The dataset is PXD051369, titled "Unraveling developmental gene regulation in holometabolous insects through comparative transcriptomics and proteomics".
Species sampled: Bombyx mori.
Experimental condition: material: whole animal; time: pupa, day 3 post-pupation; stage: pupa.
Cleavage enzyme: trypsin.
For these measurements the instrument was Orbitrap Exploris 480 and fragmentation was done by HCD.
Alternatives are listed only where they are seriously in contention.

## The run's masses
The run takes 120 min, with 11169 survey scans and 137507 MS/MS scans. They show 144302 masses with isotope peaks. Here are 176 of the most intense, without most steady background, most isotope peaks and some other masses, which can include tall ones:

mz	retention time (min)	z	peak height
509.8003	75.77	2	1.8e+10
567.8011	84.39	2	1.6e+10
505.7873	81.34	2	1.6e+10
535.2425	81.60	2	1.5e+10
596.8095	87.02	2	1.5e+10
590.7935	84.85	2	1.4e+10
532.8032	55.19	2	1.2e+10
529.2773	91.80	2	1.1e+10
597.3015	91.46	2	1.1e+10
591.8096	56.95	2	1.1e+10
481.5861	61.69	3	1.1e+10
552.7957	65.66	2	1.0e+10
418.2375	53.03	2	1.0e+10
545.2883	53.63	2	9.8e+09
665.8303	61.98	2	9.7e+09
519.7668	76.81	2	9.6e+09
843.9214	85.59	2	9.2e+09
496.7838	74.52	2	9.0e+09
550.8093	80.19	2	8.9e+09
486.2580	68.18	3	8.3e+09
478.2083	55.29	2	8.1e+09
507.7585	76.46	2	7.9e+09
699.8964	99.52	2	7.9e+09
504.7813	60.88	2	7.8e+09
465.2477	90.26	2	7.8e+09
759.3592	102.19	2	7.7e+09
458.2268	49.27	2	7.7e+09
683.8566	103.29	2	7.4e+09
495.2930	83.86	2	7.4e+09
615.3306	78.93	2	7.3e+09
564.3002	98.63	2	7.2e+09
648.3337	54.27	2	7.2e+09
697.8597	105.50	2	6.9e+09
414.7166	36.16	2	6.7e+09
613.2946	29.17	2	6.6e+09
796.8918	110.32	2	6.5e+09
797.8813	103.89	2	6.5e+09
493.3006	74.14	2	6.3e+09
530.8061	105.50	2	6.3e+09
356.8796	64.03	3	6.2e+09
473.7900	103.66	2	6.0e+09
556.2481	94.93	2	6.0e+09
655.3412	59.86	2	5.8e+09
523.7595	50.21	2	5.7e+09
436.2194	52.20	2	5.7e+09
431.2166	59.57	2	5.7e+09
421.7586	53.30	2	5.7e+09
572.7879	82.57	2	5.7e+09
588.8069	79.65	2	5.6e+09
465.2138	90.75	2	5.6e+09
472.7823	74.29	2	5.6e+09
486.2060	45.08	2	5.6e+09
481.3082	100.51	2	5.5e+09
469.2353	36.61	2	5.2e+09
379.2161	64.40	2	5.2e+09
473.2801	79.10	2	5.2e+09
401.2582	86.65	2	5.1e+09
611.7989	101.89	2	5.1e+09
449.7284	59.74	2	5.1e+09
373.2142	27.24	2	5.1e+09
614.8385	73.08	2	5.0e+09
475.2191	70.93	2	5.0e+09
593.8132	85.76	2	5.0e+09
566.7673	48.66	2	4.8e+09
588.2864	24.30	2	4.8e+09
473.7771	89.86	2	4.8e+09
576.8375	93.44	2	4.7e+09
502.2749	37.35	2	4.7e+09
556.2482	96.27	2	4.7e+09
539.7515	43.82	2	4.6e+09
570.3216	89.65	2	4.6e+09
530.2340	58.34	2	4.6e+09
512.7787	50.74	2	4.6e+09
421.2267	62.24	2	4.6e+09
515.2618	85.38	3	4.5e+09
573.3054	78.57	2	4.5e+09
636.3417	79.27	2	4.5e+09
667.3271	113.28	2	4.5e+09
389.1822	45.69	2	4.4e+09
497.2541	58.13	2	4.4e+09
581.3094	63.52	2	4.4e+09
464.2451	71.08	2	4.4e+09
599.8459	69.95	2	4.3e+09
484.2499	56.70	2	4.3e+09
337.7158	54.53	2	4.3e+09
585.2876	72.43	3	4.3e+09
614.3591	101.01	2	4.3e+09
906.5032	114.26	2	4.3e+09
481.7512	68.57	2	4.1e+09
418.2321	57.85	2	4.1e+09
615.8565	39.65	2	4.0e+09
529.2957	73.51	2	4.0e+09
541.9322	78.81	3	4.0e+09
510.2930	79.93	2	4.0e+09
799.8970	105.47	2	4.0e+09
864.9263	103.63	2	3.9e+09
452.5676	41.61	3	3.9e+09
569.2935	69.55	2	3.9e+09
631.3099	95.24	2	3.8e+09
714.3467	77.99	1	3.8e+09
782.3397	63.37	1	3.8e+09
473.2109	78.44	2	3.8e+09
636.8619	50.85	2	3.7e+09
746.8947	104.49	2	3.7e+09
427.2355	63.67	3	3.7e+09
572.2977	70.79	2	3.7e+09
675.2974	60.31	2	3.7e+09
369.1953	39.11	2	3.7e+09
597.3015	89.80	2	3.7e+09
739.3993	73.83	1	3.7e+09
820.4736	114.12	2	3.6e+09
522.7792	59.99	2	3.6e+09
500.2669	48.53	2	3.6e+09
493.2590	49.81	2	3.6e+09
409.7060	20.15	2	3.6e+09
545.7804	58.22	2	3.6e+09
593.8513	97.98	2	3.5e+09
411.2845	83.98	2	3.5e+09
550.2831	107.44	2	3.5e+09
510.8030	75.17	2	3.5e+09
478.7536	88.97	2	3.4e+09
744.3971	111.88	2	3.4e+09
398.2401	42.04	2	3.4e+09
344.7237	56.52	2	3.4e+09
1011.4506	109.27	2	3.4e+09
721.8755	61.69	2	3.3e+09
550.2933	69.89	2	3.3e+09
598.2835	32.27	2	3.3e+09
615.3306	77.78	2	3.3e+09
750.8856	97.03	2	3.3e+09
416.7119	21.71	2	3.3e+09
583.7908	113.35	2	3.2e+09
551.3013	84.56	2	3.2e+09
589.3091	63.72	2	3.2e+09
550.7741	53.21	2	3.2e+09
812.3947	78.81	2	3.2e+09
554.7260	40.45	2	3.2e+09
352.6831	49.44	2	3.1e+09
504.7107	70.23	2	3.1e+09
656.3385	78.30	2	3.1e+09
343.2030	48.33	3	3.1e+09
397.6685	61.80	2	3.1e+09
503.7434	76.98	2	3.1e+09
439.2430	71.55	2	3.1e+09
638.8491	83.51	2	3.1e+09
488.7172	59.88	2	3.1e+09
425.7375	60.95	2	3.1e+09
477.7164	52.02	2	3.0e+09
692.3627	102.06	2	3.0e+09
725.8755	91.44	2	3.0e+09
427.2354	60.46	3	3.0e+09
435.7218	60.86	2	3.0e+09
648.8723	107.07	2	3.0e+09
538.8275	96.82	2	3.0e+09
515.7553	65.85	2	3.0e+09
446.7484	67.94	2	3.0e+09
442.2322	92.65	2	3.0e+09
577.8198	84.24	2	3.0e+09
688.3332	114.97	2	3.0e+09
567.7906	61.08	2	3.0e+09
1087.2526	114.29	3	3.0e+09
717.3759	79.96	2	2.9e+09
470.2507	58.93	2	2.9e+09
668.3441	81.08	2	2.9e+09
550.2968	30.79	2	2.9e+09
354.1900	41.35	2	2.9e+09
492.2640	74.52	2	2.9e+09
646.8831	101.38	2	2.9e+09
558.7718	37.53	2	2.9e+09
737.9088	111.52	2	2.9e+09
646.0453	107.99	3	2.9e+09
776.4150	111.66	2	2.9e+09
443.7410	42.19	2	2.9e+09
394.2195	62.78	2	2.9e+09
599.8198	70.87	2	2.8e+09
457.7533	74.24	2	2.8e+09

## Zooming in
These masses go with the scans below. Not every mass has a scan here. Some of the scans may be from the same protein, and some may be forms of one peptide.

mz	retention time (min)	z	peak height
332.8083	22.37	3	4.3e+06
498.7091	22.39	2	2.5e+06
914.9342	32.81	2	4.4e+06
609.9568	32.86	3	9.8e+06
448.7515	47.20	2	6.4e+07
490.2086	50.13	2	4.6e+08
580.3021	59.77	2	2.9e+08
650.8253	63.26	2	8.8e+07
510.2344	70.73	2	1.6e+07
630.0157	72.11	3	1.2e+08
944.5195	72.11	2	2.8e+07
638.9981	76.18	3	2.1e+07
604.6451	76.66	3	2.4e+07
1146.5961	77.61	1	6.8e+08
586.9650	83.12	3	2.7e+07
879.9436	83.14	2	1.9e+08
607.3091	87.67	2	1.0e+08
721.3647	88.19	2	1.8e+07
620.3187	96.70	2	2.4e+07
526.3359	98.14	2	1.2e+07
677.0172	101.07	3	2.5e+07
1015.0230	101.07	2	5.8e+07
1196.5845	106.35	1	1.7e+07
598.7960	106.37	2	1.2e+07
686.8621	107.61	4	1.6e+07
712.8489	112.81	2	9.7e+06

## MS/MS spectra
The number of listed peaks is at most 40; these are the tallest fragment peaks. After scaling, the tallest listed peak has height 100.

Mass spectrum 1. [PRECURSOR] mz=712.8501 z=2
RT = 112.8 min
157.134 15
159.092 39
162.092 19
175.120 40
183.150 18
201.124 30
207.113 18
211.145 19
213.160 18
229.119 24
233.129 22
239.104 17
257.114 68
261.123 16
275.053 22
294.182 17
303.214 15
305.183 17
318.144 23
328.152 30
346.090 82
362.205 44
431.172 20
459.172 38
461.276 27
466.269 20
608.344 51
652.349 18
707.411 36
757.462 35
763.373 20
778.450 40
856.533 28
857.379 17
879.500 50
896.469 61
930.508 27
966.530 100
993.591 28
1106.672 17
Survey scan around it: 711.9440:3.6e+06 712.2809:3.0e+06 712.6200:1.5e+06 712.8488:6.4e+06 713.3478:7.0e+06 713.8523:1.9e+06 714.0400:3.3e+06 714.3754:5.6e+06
Matched peaks: y10 at 966.53, b3 at 346.09, y6 at 608.34, y9 at 879.50, y4 at 362.21, y8 at 778.45, b4 at 459.17, y7 at 707.41, y2-NH3 at 201.12, y5 at 461.28, b2 at 275.05, y3 at 305.18
Candidate sequences: {"C[Pyro-carbamidomethyl]MALSTAVFVGSAK": 0.75}

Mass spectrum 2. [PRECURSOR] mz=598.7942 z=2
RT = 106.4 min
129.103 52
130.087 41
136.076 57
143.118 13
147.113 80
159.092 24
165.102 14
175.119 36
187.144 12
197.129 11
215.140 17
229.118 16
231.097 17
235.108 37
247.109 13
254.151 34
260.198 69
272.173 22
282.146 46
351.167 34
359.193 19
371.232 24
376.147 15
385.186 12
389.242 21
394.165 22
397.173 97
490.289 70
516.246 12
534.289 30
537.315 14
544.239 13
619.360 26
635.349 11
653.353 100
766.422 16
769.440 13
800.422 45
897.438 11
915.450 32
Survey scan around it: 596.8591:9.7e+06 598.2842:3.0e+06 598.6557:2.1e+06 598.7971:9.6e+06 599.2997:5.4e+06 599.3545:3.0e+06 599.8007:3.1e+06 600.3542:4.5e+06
Matched peaks: y5 at 653.35, b4 at 397.17, y1 at 147.11, y4 at 490.29, y2 at 260.20, Y immonium at 136.08, y1-H2O at 129.10, b3 at 282.15, y6 at 800.42, y1-NH3 at 130.09, a3 at 254.15, y7 at 915.45, y3-H2O at 371.23, internal YTE at 394.17, y3 at 389.24, internal TE at 231.10, internal LD at 229.12, b5 at 544.24, a5 at 516.25, y7-H2O at 897.44
Candidate sequences: {"[Gln->pyro-Glu]-QGLDFYTELK": 0.99}

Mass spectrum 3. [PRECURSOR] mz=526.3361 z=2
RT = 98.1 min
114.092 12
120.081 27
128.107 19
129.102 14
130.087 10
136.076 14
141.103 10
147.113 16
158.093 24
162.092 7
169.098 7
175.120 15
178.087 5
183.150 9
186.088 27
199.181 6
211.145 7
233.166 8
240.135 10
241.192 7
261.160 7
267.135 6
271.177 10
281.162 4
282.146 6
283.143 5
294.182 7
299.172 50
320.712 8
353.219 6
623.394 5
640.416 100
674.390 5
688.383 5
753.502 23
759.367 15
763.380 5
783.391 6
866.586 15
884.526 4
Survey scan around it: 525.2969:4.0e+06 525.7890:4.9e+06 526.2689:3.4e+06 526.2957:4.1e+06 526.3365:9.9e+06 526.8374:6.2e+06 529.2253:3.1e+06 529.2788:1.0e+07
Matched peaks: y6 at 640.42, b3 at 299.17, b2 at 186.09, a2 at 158.09, y7 at 753.50, y1 at 175.12, y8 at 866.59, internal PAA at 240.14, internal PA-CO at 141.10, a3 at 271.18, internal IP-CO at 183.15, y6^2+ at 320.71, internal IP at 211.15, internal PA at 169.10, b3-NH3 at 282.15, internal IPAA at 353.22, y6-NH3 at 623.39, b3-H2O at 281.16
Candidate sequences: {"NALIPAALLR": 0.90}

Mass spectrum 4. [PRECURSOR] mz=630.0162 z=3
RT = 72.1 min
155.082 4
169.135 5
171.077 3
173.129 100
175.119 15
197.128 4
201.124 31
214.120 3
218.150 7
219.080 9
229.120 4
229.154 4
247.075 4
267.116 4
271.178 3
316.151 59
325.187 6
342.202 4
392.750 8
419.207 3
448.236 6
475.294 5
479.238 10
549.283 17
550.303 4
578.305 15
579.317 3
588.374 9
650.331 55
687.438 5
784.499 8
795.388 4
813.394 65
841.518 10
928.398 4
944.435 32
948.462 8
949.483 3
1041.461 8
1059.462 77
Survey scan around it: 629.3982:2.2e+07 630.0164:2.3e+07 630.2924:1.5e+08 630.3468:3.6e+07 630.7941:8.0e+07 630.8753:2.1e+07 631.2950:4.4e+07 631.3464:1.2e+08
Matched peaks: y2-NH3 at 201.12, b6 at 578.31, y9 at 841.52, b5 at 479.24, y6 at 588.37, b10 at 948.46, y8 at 784.50, y8^2+ at 392.75, y2 at 218.15, y7 at 687.44, y5 at 475.29, b2 at 214.12, y3-H2O at 271.18
Candidate sequences: {"VNAGHVPGTDVGPVISVAAK": 0.99}

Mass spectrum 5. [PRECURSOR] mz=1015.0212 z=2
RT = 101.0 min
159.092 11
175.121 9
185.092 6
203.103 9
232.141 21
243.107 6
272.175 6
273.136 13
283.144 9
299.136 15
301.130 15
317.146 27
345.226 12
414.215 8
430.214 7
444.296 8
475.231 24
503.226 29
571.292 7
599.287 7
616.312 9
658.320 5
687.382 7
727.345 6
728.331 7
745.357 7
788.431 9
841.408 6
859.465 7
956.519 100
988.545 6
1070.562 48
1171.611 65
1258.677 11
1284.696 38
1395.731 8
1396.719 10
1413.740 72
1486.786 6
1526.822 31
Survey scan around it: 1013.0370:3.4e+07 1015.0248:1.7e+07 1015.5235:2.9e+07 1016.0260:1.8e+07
Matched peaks: y9 at 956.52, y13 at 1413.74, y11 at 1171.61, y10 at 1070.56, y12 at 1284.70, y14 at 1526.82, b4 at 503.23, b3 at 317.15, a4 at 475.23, y2 at 232.14, internal NW at 301.13, b3-H2O at 299.14, internal NW-CO at 273.14, y3 at 345.23, W immonium at 159.09, y13-NH3 at 1396.72, y1 at 175.12, internal NPA at 283.14, y7 at 788.43, b2 at 203.10, b5 at 616.31, y13-H2O at 1395.73, internal NWI at 414.22, y4 at 444.30, b5-NH3 at 599.29, y6 at 687.38, y8 at 859.47, b6 at 745.36, b6-NH3 at 728.33, b7-NH3 at 841.41, b6-H2O at 727.35, b2-H2O at 185.09
Candidate sequences: {"TTNWIELTNPATNEVIGR": 0.99}

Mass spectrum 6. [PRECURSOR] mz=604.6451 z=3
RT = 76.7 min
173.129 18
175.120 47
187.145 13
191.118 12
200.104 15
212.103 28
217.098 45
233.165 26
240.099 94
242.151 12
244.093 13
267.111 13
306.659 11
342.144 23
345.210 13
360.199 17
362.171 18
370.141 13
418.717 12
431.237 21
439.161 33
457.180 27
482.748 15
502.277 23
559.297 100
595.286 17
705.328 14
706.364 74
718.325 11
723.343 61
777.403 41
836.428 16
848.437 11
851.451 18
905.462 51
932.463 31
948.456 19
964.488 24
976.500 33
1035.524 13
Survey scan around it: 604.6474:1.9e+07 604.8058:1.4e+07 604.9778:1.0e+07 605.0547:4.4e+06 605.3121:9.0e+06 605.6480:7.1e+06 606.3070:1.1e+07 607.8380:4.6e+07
Matched peaks: y6 at 559.30, y7 at 706.36, b6 at 723.34, y10 at 905.46, y1 at 175.12, y8 at 777.40, y11 at 976.50, b9 at 964.49, y5 at 502.28, y4 at 431.24, y3 at 360.20, b5 at 595.29, b7 at 836.43, internal AGA at 200.10, b9^2+ at 482.75, b6-H2O at 705.33, b10 at 1035.52, b2 at 267.11, internal QL at 242.15, b7^2+ at 418.72, y9 at 848.44
Candidate sequences: {"EHTLNQLAGAAFGAAGQR": 0.99}

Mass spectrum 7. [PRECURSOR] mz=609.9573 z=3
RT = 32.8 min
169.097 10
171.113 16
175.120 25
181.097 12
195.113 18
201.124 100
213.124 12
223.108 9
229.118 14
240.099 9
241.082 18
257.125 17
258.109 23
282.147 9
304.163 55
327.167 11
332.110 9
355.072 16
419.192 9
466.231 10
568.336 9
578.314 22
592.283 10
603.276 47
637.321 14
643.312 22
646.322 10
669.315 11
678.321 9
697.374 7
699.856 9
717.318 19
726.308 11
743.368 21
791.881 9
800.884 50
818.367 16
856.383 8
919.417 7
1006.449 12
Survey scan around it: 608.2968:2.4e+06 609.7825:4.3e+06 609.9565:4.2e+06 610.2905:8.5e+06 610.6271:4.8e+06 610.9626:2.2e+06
Matched peaks: y2-NH3 at 258.11, y2-H2O at 257.13, b13-H2O^2+ at 669.32, b7 at 726.31, b13^2+ at 678.32, b3 at 332.11, b8-NH3^2+ at 419.19
Candidate sequences: {"ESDVSHAKPAVSM[Oxidation]PTQQ": 0.60}

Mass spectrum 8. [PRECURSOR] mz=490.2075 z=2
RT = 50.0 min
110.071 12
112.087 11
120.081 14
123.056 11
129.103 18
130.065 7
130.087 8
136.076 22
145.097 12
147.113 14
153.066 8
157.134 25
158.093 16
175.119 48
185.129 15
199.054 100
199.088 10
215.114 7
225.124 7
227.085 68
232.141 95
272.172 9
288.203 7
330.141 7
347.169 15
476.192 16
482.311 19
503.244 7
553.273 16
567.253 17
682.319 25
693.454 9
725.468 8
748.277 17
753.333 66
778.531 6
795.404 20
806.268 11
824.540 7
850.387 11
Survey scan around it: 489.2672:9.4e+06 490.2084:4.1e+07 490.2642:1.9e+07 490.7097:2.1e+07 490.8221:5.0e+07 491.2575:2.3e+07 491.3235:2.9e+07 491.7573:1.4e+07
Matched peaks: y2 at 232.14, y1 at 175.12, Y immonium at 136.08, b7 at 748.28, y1-NH3 at 158.09, y3 at 347.17, R-NH3 immonium at 112.09, y3-NH3 at 330.14, y2-NH3 at 215.11
Candidate sequences: {"DGEAPYDGR": 0.30}

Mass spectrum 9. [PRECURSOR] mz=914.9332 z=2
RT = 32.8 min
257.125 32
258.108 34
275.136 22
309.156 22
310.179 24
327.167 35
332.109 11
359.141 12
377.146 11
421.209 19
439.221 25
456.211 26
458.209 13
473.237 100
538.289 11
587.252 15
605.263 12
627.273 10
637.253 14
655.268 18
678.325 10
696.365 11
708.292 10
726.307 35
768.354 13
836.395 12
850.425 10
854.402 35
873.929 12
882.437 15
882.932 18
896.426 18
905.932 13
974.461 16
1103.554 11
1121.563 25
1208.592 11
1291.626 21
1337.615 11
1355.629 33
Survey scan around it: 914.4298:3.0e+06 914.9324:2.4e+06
Matched peaks: y4 at 473.24, internal PTQ at 327.17, b8 at 854.40, b7 at 726.31, y2-NH3 at 258.11, b13 at 1355.63, y2-H2O at 257.13, y4-NH3 at 456.21, b11 at 1121.56, y2 at 275.14, internal PTQ-H2O at 309.16, b13-CH4SO at 1291.63, prec-CH4SO^2+ 13C at 882.93, b6 at 655.27, y9 at 974.46, prec-CH4SO^2+ at 882.44, b6-H2O at 637.25, b8-H2O at 836.40, b13-H2O at 1337.62, b12 at 1208.59, b3 at 332.11, b11-H2O at 1103.55, a6 at 627.27, b7-H2O at 708.29, b13^2+ at 678.33
Candidate sequences: {"ESDVSHAKPAVSM[Oxidation]PTQQ selected as M+1": 0.99}

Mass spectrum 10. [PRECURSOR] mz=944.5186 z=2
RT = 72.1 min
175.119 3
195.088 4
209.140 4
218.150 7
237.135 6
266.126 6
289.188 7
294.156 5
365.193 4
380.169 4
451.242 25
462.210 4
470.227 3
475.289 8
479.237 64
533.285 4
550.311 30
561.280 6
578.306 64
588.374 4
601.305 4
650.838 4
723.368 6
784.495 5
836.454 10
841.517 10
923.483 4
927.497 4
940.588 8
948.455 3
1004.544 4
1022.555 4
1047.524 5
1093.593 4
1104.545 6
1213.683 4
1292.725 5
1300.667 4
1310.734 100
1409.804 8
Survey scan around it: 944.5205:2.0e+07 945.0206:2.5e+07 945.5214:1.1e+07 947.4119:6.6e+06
The same neutral mass as scan 4, at another charge and at about the same time. Recurring here: scan 4's b5, b6, b10, y2, y5, y6, y8 and y9.
Matched peaks: y14 at 1310.73, b6 at 578.31, b5 at 479.24, a6 at 550.31, a5 at 451.24, y9 at 841.52, y15 at 1409.80, y5 at 475.29, y10 at 940.59, y3 at 289.19, y2 at 218.15, b12 at 1104.55, b6-NH3 at 561.28, internal AGH at 266.13, internal HV at 237.14, b11 at 1047.52, y14-H2O at 1292.73, internal GHV at 294.16, y8 at 784.50, b14^2+ at 650.84, internal AGHV at 365.19, y13 at 1213.68, internal HV-CO at 209.14, y6 at 588.37, b13^2+ at 601.31, b14 at 1300.67, internal NAGH at 380.17, internal GH at 195.09, b5-NH3 at 462.21, b10 at 948.46, internal PGTDV at 470.23
Candidate sequences: {"VNAGHVPGTDVGPVISVAAK": 0.99}

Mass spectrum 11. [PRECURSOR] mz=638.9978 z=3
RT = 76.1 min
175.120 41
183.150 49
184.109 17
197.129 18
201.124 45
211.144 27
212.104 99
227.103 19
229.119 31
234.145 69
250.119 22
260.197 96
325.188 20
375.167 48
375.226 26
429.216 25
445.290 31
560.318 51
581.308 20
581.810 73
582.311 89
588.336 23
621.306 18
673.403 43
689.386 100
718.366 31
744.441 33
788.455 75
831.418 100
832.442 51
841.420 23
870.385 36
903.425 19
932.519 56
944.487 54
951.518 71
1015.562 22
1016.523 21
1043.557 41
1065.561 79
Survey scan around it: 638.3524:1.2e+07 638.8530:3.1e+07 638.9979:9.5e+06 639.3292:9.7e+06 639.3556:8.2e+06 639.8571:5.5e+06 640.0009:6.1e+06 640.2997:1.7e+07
Matched peaks: y9 at 932.52, y5 at 560.32, y6 at 673.40, y1 at 175.12, b8 at 870.39, y7 at 744.44, y4 at 445.29, b2 at 197.13
Candidate sequences: {"VPEATQDELTSALDAAKR": 0.90}
Likely interfering peptide: LPNYVTNVDLK, charge 2, m/z 638.35; its peaks: b2 at 211.14, y2 at 260.20, b3 at 325.19, y3 at 375.23, y5 at 588.34, y6 at 689.39, y7 at 788.46, y8 at 951.52, y9 at 1065.56

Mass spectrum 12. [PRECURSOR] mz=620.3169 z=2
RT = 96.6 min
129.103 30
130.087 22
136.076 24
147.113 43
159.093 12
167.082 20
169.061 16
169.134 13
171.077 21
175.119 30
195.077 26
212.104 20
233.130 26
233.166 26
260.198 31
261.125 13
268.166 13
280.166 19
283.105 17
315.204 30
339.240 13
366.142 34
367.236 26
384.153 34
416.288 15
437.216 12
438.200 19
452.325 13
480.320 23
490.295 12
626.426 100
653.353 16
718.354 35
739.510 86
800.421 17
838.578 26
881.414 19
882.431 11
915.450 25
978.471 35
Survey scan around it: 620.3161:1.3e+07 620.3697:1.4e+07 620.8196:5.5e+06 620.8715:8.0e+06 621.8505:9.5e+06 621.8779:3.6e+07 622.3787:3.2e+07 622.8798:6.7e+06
Compared with scan 2, the neutral mass is about 43.05 Da heavier. Shared peaks include that scan's y1, y2, y5, y6 and y7.
Matched peaks: y1 at 147.11, y2 at 260.20, y1-H2O at 129.10, b2-NH3 at 195.08, y7 at 915.45, Y immonium at 136.08, y1-NH3 at 130.09, b2 at 212.10, y6 at 800.42, y5 at 653.35
Candidate sequences: {"[Delta:H(2)C(2)]-QGLDFYTELK": 0.80}

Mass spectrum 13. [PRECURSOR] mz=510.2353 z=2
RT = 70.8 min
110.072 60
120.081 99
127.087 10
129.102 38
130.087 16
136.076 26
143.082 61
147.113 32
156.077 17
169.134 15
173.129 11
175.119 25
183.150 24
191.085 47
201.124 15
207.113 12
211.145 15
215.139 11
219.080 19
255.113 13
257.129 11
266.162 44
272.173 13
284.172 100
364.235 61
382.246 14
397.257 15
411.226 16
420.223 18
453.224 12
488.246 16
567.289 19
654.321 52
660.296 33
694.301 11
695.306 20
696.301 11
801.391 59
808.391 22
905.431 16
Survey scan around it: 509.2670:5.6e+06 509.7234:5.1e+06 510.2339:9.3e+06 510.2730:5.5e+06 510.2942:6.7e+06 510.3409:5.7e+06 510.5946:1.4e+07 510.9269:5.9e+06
Matched peaks: F immonium at 120.08, y7 at 801.39, y6 at 654.32, a2 at 191.09, y1 at 175.12, b2 at 219.08, y5 at 567.29, y4 at 420.22
Candidate sequences: {"SMFSFSGTR": 0.99}

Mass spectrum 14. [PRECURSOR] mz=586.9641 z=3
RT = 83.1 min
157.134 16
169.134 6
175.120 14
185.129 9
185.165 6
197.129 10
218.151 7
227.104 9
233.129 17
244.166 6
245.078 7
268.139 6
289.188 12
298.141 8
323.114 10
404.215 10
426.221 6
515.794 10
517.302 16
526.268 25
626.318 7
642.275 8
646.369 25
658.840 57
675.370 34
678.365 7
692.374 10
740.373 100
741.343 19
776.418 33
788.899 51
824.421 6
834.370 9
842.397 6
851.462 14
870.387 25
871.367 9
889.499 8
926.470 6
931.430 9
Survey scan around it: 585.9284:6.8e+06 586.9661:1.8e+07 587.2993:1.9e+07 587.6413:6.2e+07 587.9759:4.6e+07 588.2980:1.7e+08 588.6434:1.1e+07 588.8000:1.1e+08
Against scan 11, this peptide measures about 156.10 Da lighter. Recurring here: that scan's b2 and b8. Moved by the same mass: scan 11's y4 to 289.19 (y3 here), y5 to 404.22 (y4 here), y6 to 517.30 (y5 here), y9 to 776.42 (y8 here).
Matched peaks: y7 at 675.37, y8 at 776.42, b8 at 870.39, b7 at 741.34, y5 at 517.30, y3 at 289.19, b2 at 197.13, y4 at 404.22, internal PEA at 298.14, internal PEATQD at 642.28, y9 at 889.50, b6 at 626.32, y2 at 218.15, a2 at 169.13, a8 at 842.40
Candidate sequences: {"VPEATQDELTSALDAAK": 0.99}

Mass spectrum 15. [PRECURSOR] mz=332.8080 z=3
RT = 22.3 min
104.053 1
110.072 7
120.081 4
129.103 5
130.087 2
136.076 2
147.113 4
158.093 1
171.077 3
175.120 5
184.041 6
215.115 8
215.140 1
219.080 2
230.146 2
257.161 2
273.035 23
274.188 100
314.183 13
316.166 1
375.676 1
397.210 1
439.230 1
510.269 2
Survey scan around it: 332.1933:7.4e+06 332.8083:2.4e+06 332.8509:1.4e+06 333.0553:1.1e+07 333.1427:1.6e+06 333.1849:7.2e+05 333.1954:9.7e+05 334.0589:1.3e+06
Matched peaks: H immonium at 110.07, y1-H2O at 129.10, y1 at 147.11, y1-NH3 at 130.09, Y immonium at 136.08, a2 at 219.08, M immonium at 104.05, y6^2+ at 375.68, y3 at 397.21
Candidate sequences: {"DMDTHSYK": 0.90}

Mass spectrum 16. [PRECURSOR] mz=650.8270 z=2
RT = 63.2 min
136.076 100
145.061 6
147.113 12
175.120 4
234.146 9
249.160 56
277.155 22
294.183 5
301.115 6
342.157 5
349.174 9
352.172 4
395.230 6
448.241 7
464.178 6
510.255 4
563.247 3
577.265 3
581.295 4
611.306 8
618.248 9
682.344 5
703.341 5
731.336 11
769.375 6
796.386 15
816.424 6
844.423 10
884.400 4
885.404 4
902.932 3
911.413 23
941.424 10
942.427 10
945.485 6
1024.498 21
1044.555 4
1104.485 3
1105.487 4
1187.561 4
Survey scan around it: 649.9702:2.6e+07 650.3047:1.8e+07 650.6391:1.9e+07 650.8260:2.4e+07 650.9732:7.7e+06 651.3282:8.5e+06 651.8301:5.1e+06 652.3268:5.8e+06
Matched peaks: Y immonium at 136.08, a2 at 249.16, y8 at 911.41, b2 at 277.16, y9 at 1024.50, y7 at 796.39, y1 at 147.11, y2 at 234.15, y3 at 349.17, y5 at 611.31, y4 at 448.24, internal DGQ at 301.12, internal DGQY at 464.18, y10 at 1187.56
Candidate sequences: {"LYIDGQYVDSK": 0.99}

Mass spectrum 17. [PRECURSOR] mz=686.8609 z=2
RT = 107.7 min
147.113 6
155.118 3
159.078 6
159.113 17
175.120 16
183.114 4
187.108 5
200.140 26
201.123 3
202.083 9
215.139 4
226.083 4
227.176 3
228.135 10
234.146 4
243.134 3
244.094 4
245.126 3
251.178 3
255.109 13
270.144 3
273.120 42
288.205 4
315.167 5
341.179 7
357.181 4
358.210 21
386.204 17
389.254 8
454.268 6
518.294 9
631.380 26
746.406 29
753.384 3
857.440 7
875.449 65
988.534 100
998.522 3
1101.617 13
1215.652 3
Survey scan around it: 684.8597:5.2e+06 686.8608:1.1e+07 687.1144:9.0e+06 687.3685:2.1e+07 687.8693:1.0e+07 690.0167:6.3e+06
Matched peaks: -
Candidate sequences: unassigned

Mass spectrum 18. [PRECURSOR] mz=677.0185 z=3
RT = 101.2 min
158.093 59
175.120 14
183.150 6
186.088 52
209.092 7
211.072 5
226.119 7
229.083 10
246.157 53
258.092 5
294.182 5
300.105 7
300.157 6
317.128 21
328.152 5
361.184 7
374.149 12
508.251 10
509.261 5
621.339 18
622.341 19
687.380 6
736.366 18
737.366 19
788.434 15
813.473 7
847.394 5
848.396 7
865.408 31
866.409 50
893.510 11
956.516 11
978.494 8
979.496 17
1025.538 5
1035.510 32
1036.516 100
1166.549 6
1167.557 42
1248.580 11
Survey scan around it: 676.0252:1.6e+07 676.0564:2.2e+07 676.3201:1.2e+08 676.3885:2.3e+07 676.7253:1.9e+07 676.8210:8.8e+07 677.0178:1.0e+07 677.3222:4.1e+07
Same neutral mass as scan 5, in a different charge state and at about the same time. The peaks in common include scan 5's y1, y6, y7 and y9.
Matched peaks: y1-NH3 at 158.09, y7 at 788.43, y1 at 175.12, y9 at 956.52, y6 at 687.38
Candidate sequences: {"TTNWIELTNPATNEVIGR": 0.60}
Likely interfering peptide: NAMGIEDLFDAR, charge 2, m/z 676.32; its peaks: b2 at 186.09, y2 at 246.16, b3 at 317.13, y3 at 361.18, b4 at 374.15, y4 at 508.25, y5 at 621.34, y6 at 736.37, y7 at 865.41, y8 at 978.49, y9 at 1035.51, y10 at 1166.55

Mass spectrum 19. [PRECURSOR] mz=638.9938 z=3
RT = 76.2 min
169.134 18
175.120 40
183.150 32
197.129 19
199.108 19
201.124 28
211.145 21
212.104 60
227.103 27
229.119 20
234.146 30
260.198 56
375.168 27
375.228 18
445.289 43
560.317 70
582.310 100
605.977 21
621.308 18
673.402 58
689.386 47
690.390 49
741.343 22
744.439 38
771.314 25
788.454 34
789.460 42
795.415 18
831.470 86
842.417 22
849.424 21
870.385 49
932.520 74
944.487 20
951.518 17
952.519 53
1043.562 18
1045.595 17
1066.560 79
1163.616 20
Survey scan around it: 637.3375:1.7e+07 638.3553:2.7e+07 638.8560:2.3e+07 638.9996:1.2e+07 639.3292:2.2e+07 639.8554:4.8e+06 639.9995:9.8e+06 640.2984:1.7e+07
Same precursor as scan 11 and at about the same time. Recurring here: scan 11's b2, b8, y1, y4, y5, y6, y7 and y9.
Matched peaks: y8 at 831.47, y9 at 932.52, y5 at 560.32, y6 at 673.40, b8 at 870.39, y4 at 445.29, y1 at 175.12, y7 at 744.44, b7 at 741.34, y17^3+ at 605.98, b2 at 197.13, y15^2+ at 795.42, a2 at 169.13, y10 at 1045.60
Candidate sequences: {"VPEATQDELTSALDAAKR": 0.90}
Likely interfering peptide: LPNYVTNVDLK, charge 2, m/z 638.35; its peaks: b2 at 211.15, y2 at 260.20, y3 at 375.23, y6 at 689.39, y7 at 788.45, y8 at 951.52

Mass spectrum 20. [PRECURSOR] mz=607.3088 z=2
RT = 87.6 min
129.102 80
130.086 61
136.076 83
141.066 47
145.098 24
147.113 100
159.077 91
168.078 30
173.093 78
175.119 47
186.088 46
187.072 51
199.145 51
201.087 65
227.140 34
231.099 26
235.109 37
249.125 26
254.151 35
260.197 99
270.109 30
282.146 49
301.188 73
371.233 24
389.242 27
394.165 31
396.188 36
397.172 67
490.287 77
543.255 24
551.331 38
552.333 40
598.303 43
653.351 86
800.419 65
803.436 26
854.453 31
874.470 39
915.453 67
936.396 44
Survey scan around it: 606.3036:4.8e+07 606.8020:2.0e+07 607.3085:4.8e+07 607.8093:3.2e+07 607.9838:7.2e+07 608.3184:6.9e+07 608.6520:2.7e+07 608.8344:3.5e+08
Compared with scan 2, this peptide measures about 17.03 Da heavier. The peaks in common include that scan's y1, y2, y3, y4, y5, y6 and y7.
Matched peaks: y1 at 147.11, y2 at 260.20, y5 at 653.35, Y immonium at 136.08, y1-H2O at 129.10, y4 at 490.29, b4-NH3 at 397.17, y7 at 915.45, y6 at 800.42, y1-NH3 at 130.09, b3-NH3 at 282.15, b2 at 186.09, prec-H2O^2+ at 598.30, b4-H2O at 396.19, b2-H2O at 168.08, y3 at 389.24, internal TE at 231.10, y3-H2O at 371.23, b5-H2O at 543.26
Candidate sequences: {"QGLDFYTELK": 0.99}

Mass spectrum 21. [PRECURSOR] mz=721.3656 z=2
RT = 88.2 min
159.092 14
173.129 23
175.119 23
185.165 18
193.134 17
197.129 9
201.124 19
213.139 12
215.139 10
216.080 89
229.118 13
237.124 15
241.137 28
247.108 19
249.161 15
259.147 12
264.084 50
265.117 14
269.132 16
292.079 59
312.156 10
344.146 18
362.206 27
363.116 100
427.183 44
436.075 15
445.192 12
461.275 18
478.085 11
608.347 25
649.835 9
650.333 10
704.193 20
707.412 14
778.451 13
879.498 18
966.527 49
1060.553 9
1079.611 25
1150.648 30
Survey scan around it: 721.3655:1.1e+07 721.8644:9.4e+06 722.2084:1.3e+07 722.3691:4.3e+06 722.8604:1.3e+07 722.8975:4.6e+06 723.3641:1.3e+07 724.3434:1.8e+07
Matched peaks: b3 at 363.12, b2 at 292.08, a2 at 264.08, y10 at 966.53, y12 at 1150.65, y4 at 362.21, y6 at 608.35, y11 at 1079.61, y2-NH3 at 201.12, y9 at 879.50, y5 at 461.28, y7 at 707.41, y8 at 778.45
Candidate sequences: {"C[Carbamidomethyl]MALSTAVFVGSAK": 0.99}

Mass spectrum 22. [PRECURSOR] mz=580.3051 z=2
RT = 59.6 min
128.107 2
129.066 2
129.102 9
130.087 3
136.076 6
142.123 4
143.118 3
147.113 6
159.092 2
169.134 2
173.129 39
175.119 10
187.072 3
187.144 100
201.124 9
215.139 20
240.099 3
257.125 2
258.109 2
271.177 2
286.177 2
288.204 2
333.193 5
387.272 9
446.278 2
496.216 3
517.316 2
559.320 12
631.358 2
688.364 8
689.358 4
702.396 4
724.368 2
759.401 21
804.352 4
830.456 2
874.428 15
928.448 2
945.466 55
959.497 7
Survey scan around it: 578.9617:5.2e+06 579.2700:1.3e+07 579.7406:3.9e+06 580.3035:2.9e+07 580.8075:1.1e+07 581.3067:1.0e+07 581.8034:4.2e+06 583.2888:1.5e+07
Matched peaks: a2 at 187.14, y9 at 945.47, y7 at 759.40, b2 at 215.14, y8 at 874.43, y5 at 559.32, y1 at 175.12, y3 at 387.27, y6 at 688.36, internal AD at 187.07, internal ADA at 258.11, y9-NH3 at 928.45, y2 at 288.20, y2-NH3 at 271.18, b3 at 286.18
Candidate sequences: {"TIADAEGDVLR": 0.99}

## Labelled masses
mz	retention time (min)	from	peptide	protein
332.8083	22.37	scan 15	DMDTHSYK	Probable methylmalonate-semialdehyde/malonate-semialdehyde dehydrogenase [acylating], mitochondrial (A0A8R1WNM9)
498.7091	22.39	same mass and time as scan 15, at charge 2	DMDTHSYK	Probable methylmalonate-semialdehyde/malonate-semialdehyde dehydrogenase [acylating], mitochondrial (A0A8R1WNM9)
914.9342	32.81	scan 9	ESDVSHAKPAVSM[Oxidation]PTQQ selected as M+1	Probable methylmalonate-semialdehyde/malonate-semialdehyde dehydrogenase [acylating], mitochondrial (A0A8R1WNM9)
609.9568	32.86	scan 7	ESDVSHAKPAVSM[Oxidation]PTQQ (uncertain)	Probable methylmalonate-semialdehyde/malonate-semialdehyde dehydrogenase [acylating], mitochondrial (A0A8R1WNM9), if the peptide is right
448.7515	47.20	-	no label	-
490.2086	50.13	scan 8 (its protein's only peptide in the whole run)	DGEAPYDGR (only a guess)	Protein kinase domain-containing protein (A0A8R1WMB5), if the peptide is right (rests on one peptide)
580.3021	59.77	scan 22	TIADAEGDVLR	Probable methylmalonate-semialdehyde/malonate-semialdehyde dehydrogenase [acylating], mitochondrial (A0A8R1WNM9)
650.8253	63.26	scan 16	LYIDGQYVDSK	Probable methylmalonate-semialdehyde/malonate-semialdehyde dehydrogenase [acylating], mitochondrial (A0A8R1WNM9)
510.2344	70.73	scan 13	SMFSFSGTR	Probable methylmalonate-semialdehyde/malonate-semialdehyde dehydrogenase [acylating], mitochondrial (A0A8R1WNM9)
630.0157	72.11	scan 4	VNAGHVPGTDVGPVISVAAK	Probable methylmalonate-semialdehyde/malonate-semialdehyde dehydrogenase [acylating], mitochondrial (A0A8R1WNM9)
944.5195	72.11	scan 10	VNAGHVPGTDVGPVISVAAK	Probable methylmalonate-semialdehyde/malonate-semialdehyde dehydrogenase [acylating], mitochondrial (A0A8R1WNM9)
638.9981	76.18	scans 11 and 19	VPEATQDELTSALDAAKR	Probable methylmalonate-semialdehyde/malonate-semialdehyde dehydrogenase [acylating], mitochondrial (A0A8R1WNM9)
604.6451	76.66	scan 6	EHTLNQLAGAAFGAAGQR	Probable methylmalonate-semialdehyde/malonate-semialdehyde dehydrogenase [acylating], mitochondrial (A0A8R1WNM9)
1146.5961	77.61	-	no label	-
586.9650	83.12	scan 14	VPEATQDELTSALDAAK	Probable methylmalonate-semialdehyde/malonate-semialdehyde dehydrogenase [acylating], mitochondrial (A0A8R1WNM9)
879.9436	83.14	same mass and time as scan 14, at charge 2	VPEATQDELTSALDAAK	Probable methylmalonate-semialdehyde/malonate-semialdehyde dehydrogenase [acylating], mitochondrial (A0A8R1WNM9)
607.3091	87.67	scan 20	QGLDFYTELK	Probable methylmalonate-semialdehyde/malonate-semialdehyde dehydrogenase [acylating], mitochondrial (A0A8R1WNM9)
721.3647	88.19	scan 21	C[Carbamidomethyl]MALSTAVFVGSAK	Probable methylmalonate-semialdehyde/malonate-semialdehyde dehydrogenase [acylating], mitochondrial (A0A8R1WNM9)
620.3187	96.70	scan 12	[Delta:H(2)C(2)]-QGLDFYTELK (uncertain)	Probable methylmalonate-semialdehyde/malonate-semialdehyde dehydrogenase [acylating], mitochondrial (A0A8R1WNM9), if the peptide is right
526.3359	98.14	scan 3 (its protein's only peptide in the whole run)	NALIPAALLR	AGPAT2 (rests on one peptide)
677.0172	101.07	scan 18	TTNWIELTNPATNEVIGR (uncertain)	Probable methylmalonate-semialdehyde/malonate-semialdehyde dehydrogenase [acylating], mitochondrial (A0A8R1WNM9), if the peptide is right
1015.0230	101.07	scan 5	TTNWIELTNPATNEVIGR	Probable methylmalonate-semialdehyde/malonate-semialdehyde dehydrogenase [acylating], mitochondrial (A0A8R1WNM9)
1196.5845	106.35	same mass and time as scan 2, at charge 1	[Gln->pyro-Glu]-QGLDFYTELK	Probable methylmalonate-semialdehyde/malonate-semialdehyde dehydrogenase [acylating], mitochondrial (A0A8R1WNM9)
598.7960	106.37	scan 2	[Gln->pyro-Glu]-QGLDFYTELK	Probable methylmalonate-semialdehyde/malonate-semialdehyde dehydrogenase [acylating], mitochondrial (A0A8R1WNM9)
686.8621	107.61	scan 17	no label	-
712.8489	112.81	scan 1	C[Pyro-carbamidomethyl]MALSTAVFVGSAK (uncertain)	Probable methylmalonate-semialdehyde/malonate-semialdehyde dehydrogenase [acylating], mitochondrial (A0A8R1WNM9), if the peptide is right

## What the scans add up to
- Scans 2, 4, 5, 6, 9, 10, 11, 13, 14, 15, 16, 19, 20, 21 and 22: 12 peptides of Probable methylmalonate-semialdehyde/malonate-semialdehyde dehydrogenase [acylating], mitochondrial (A0A8R1WNM9). These scans cover residues 30-76, 118-128, 154-161, 287-318, 333-352, 468-476, 489-498 and 506-522 of its 522 residues. Scans 1, 7, 12 and 18 may belong here too.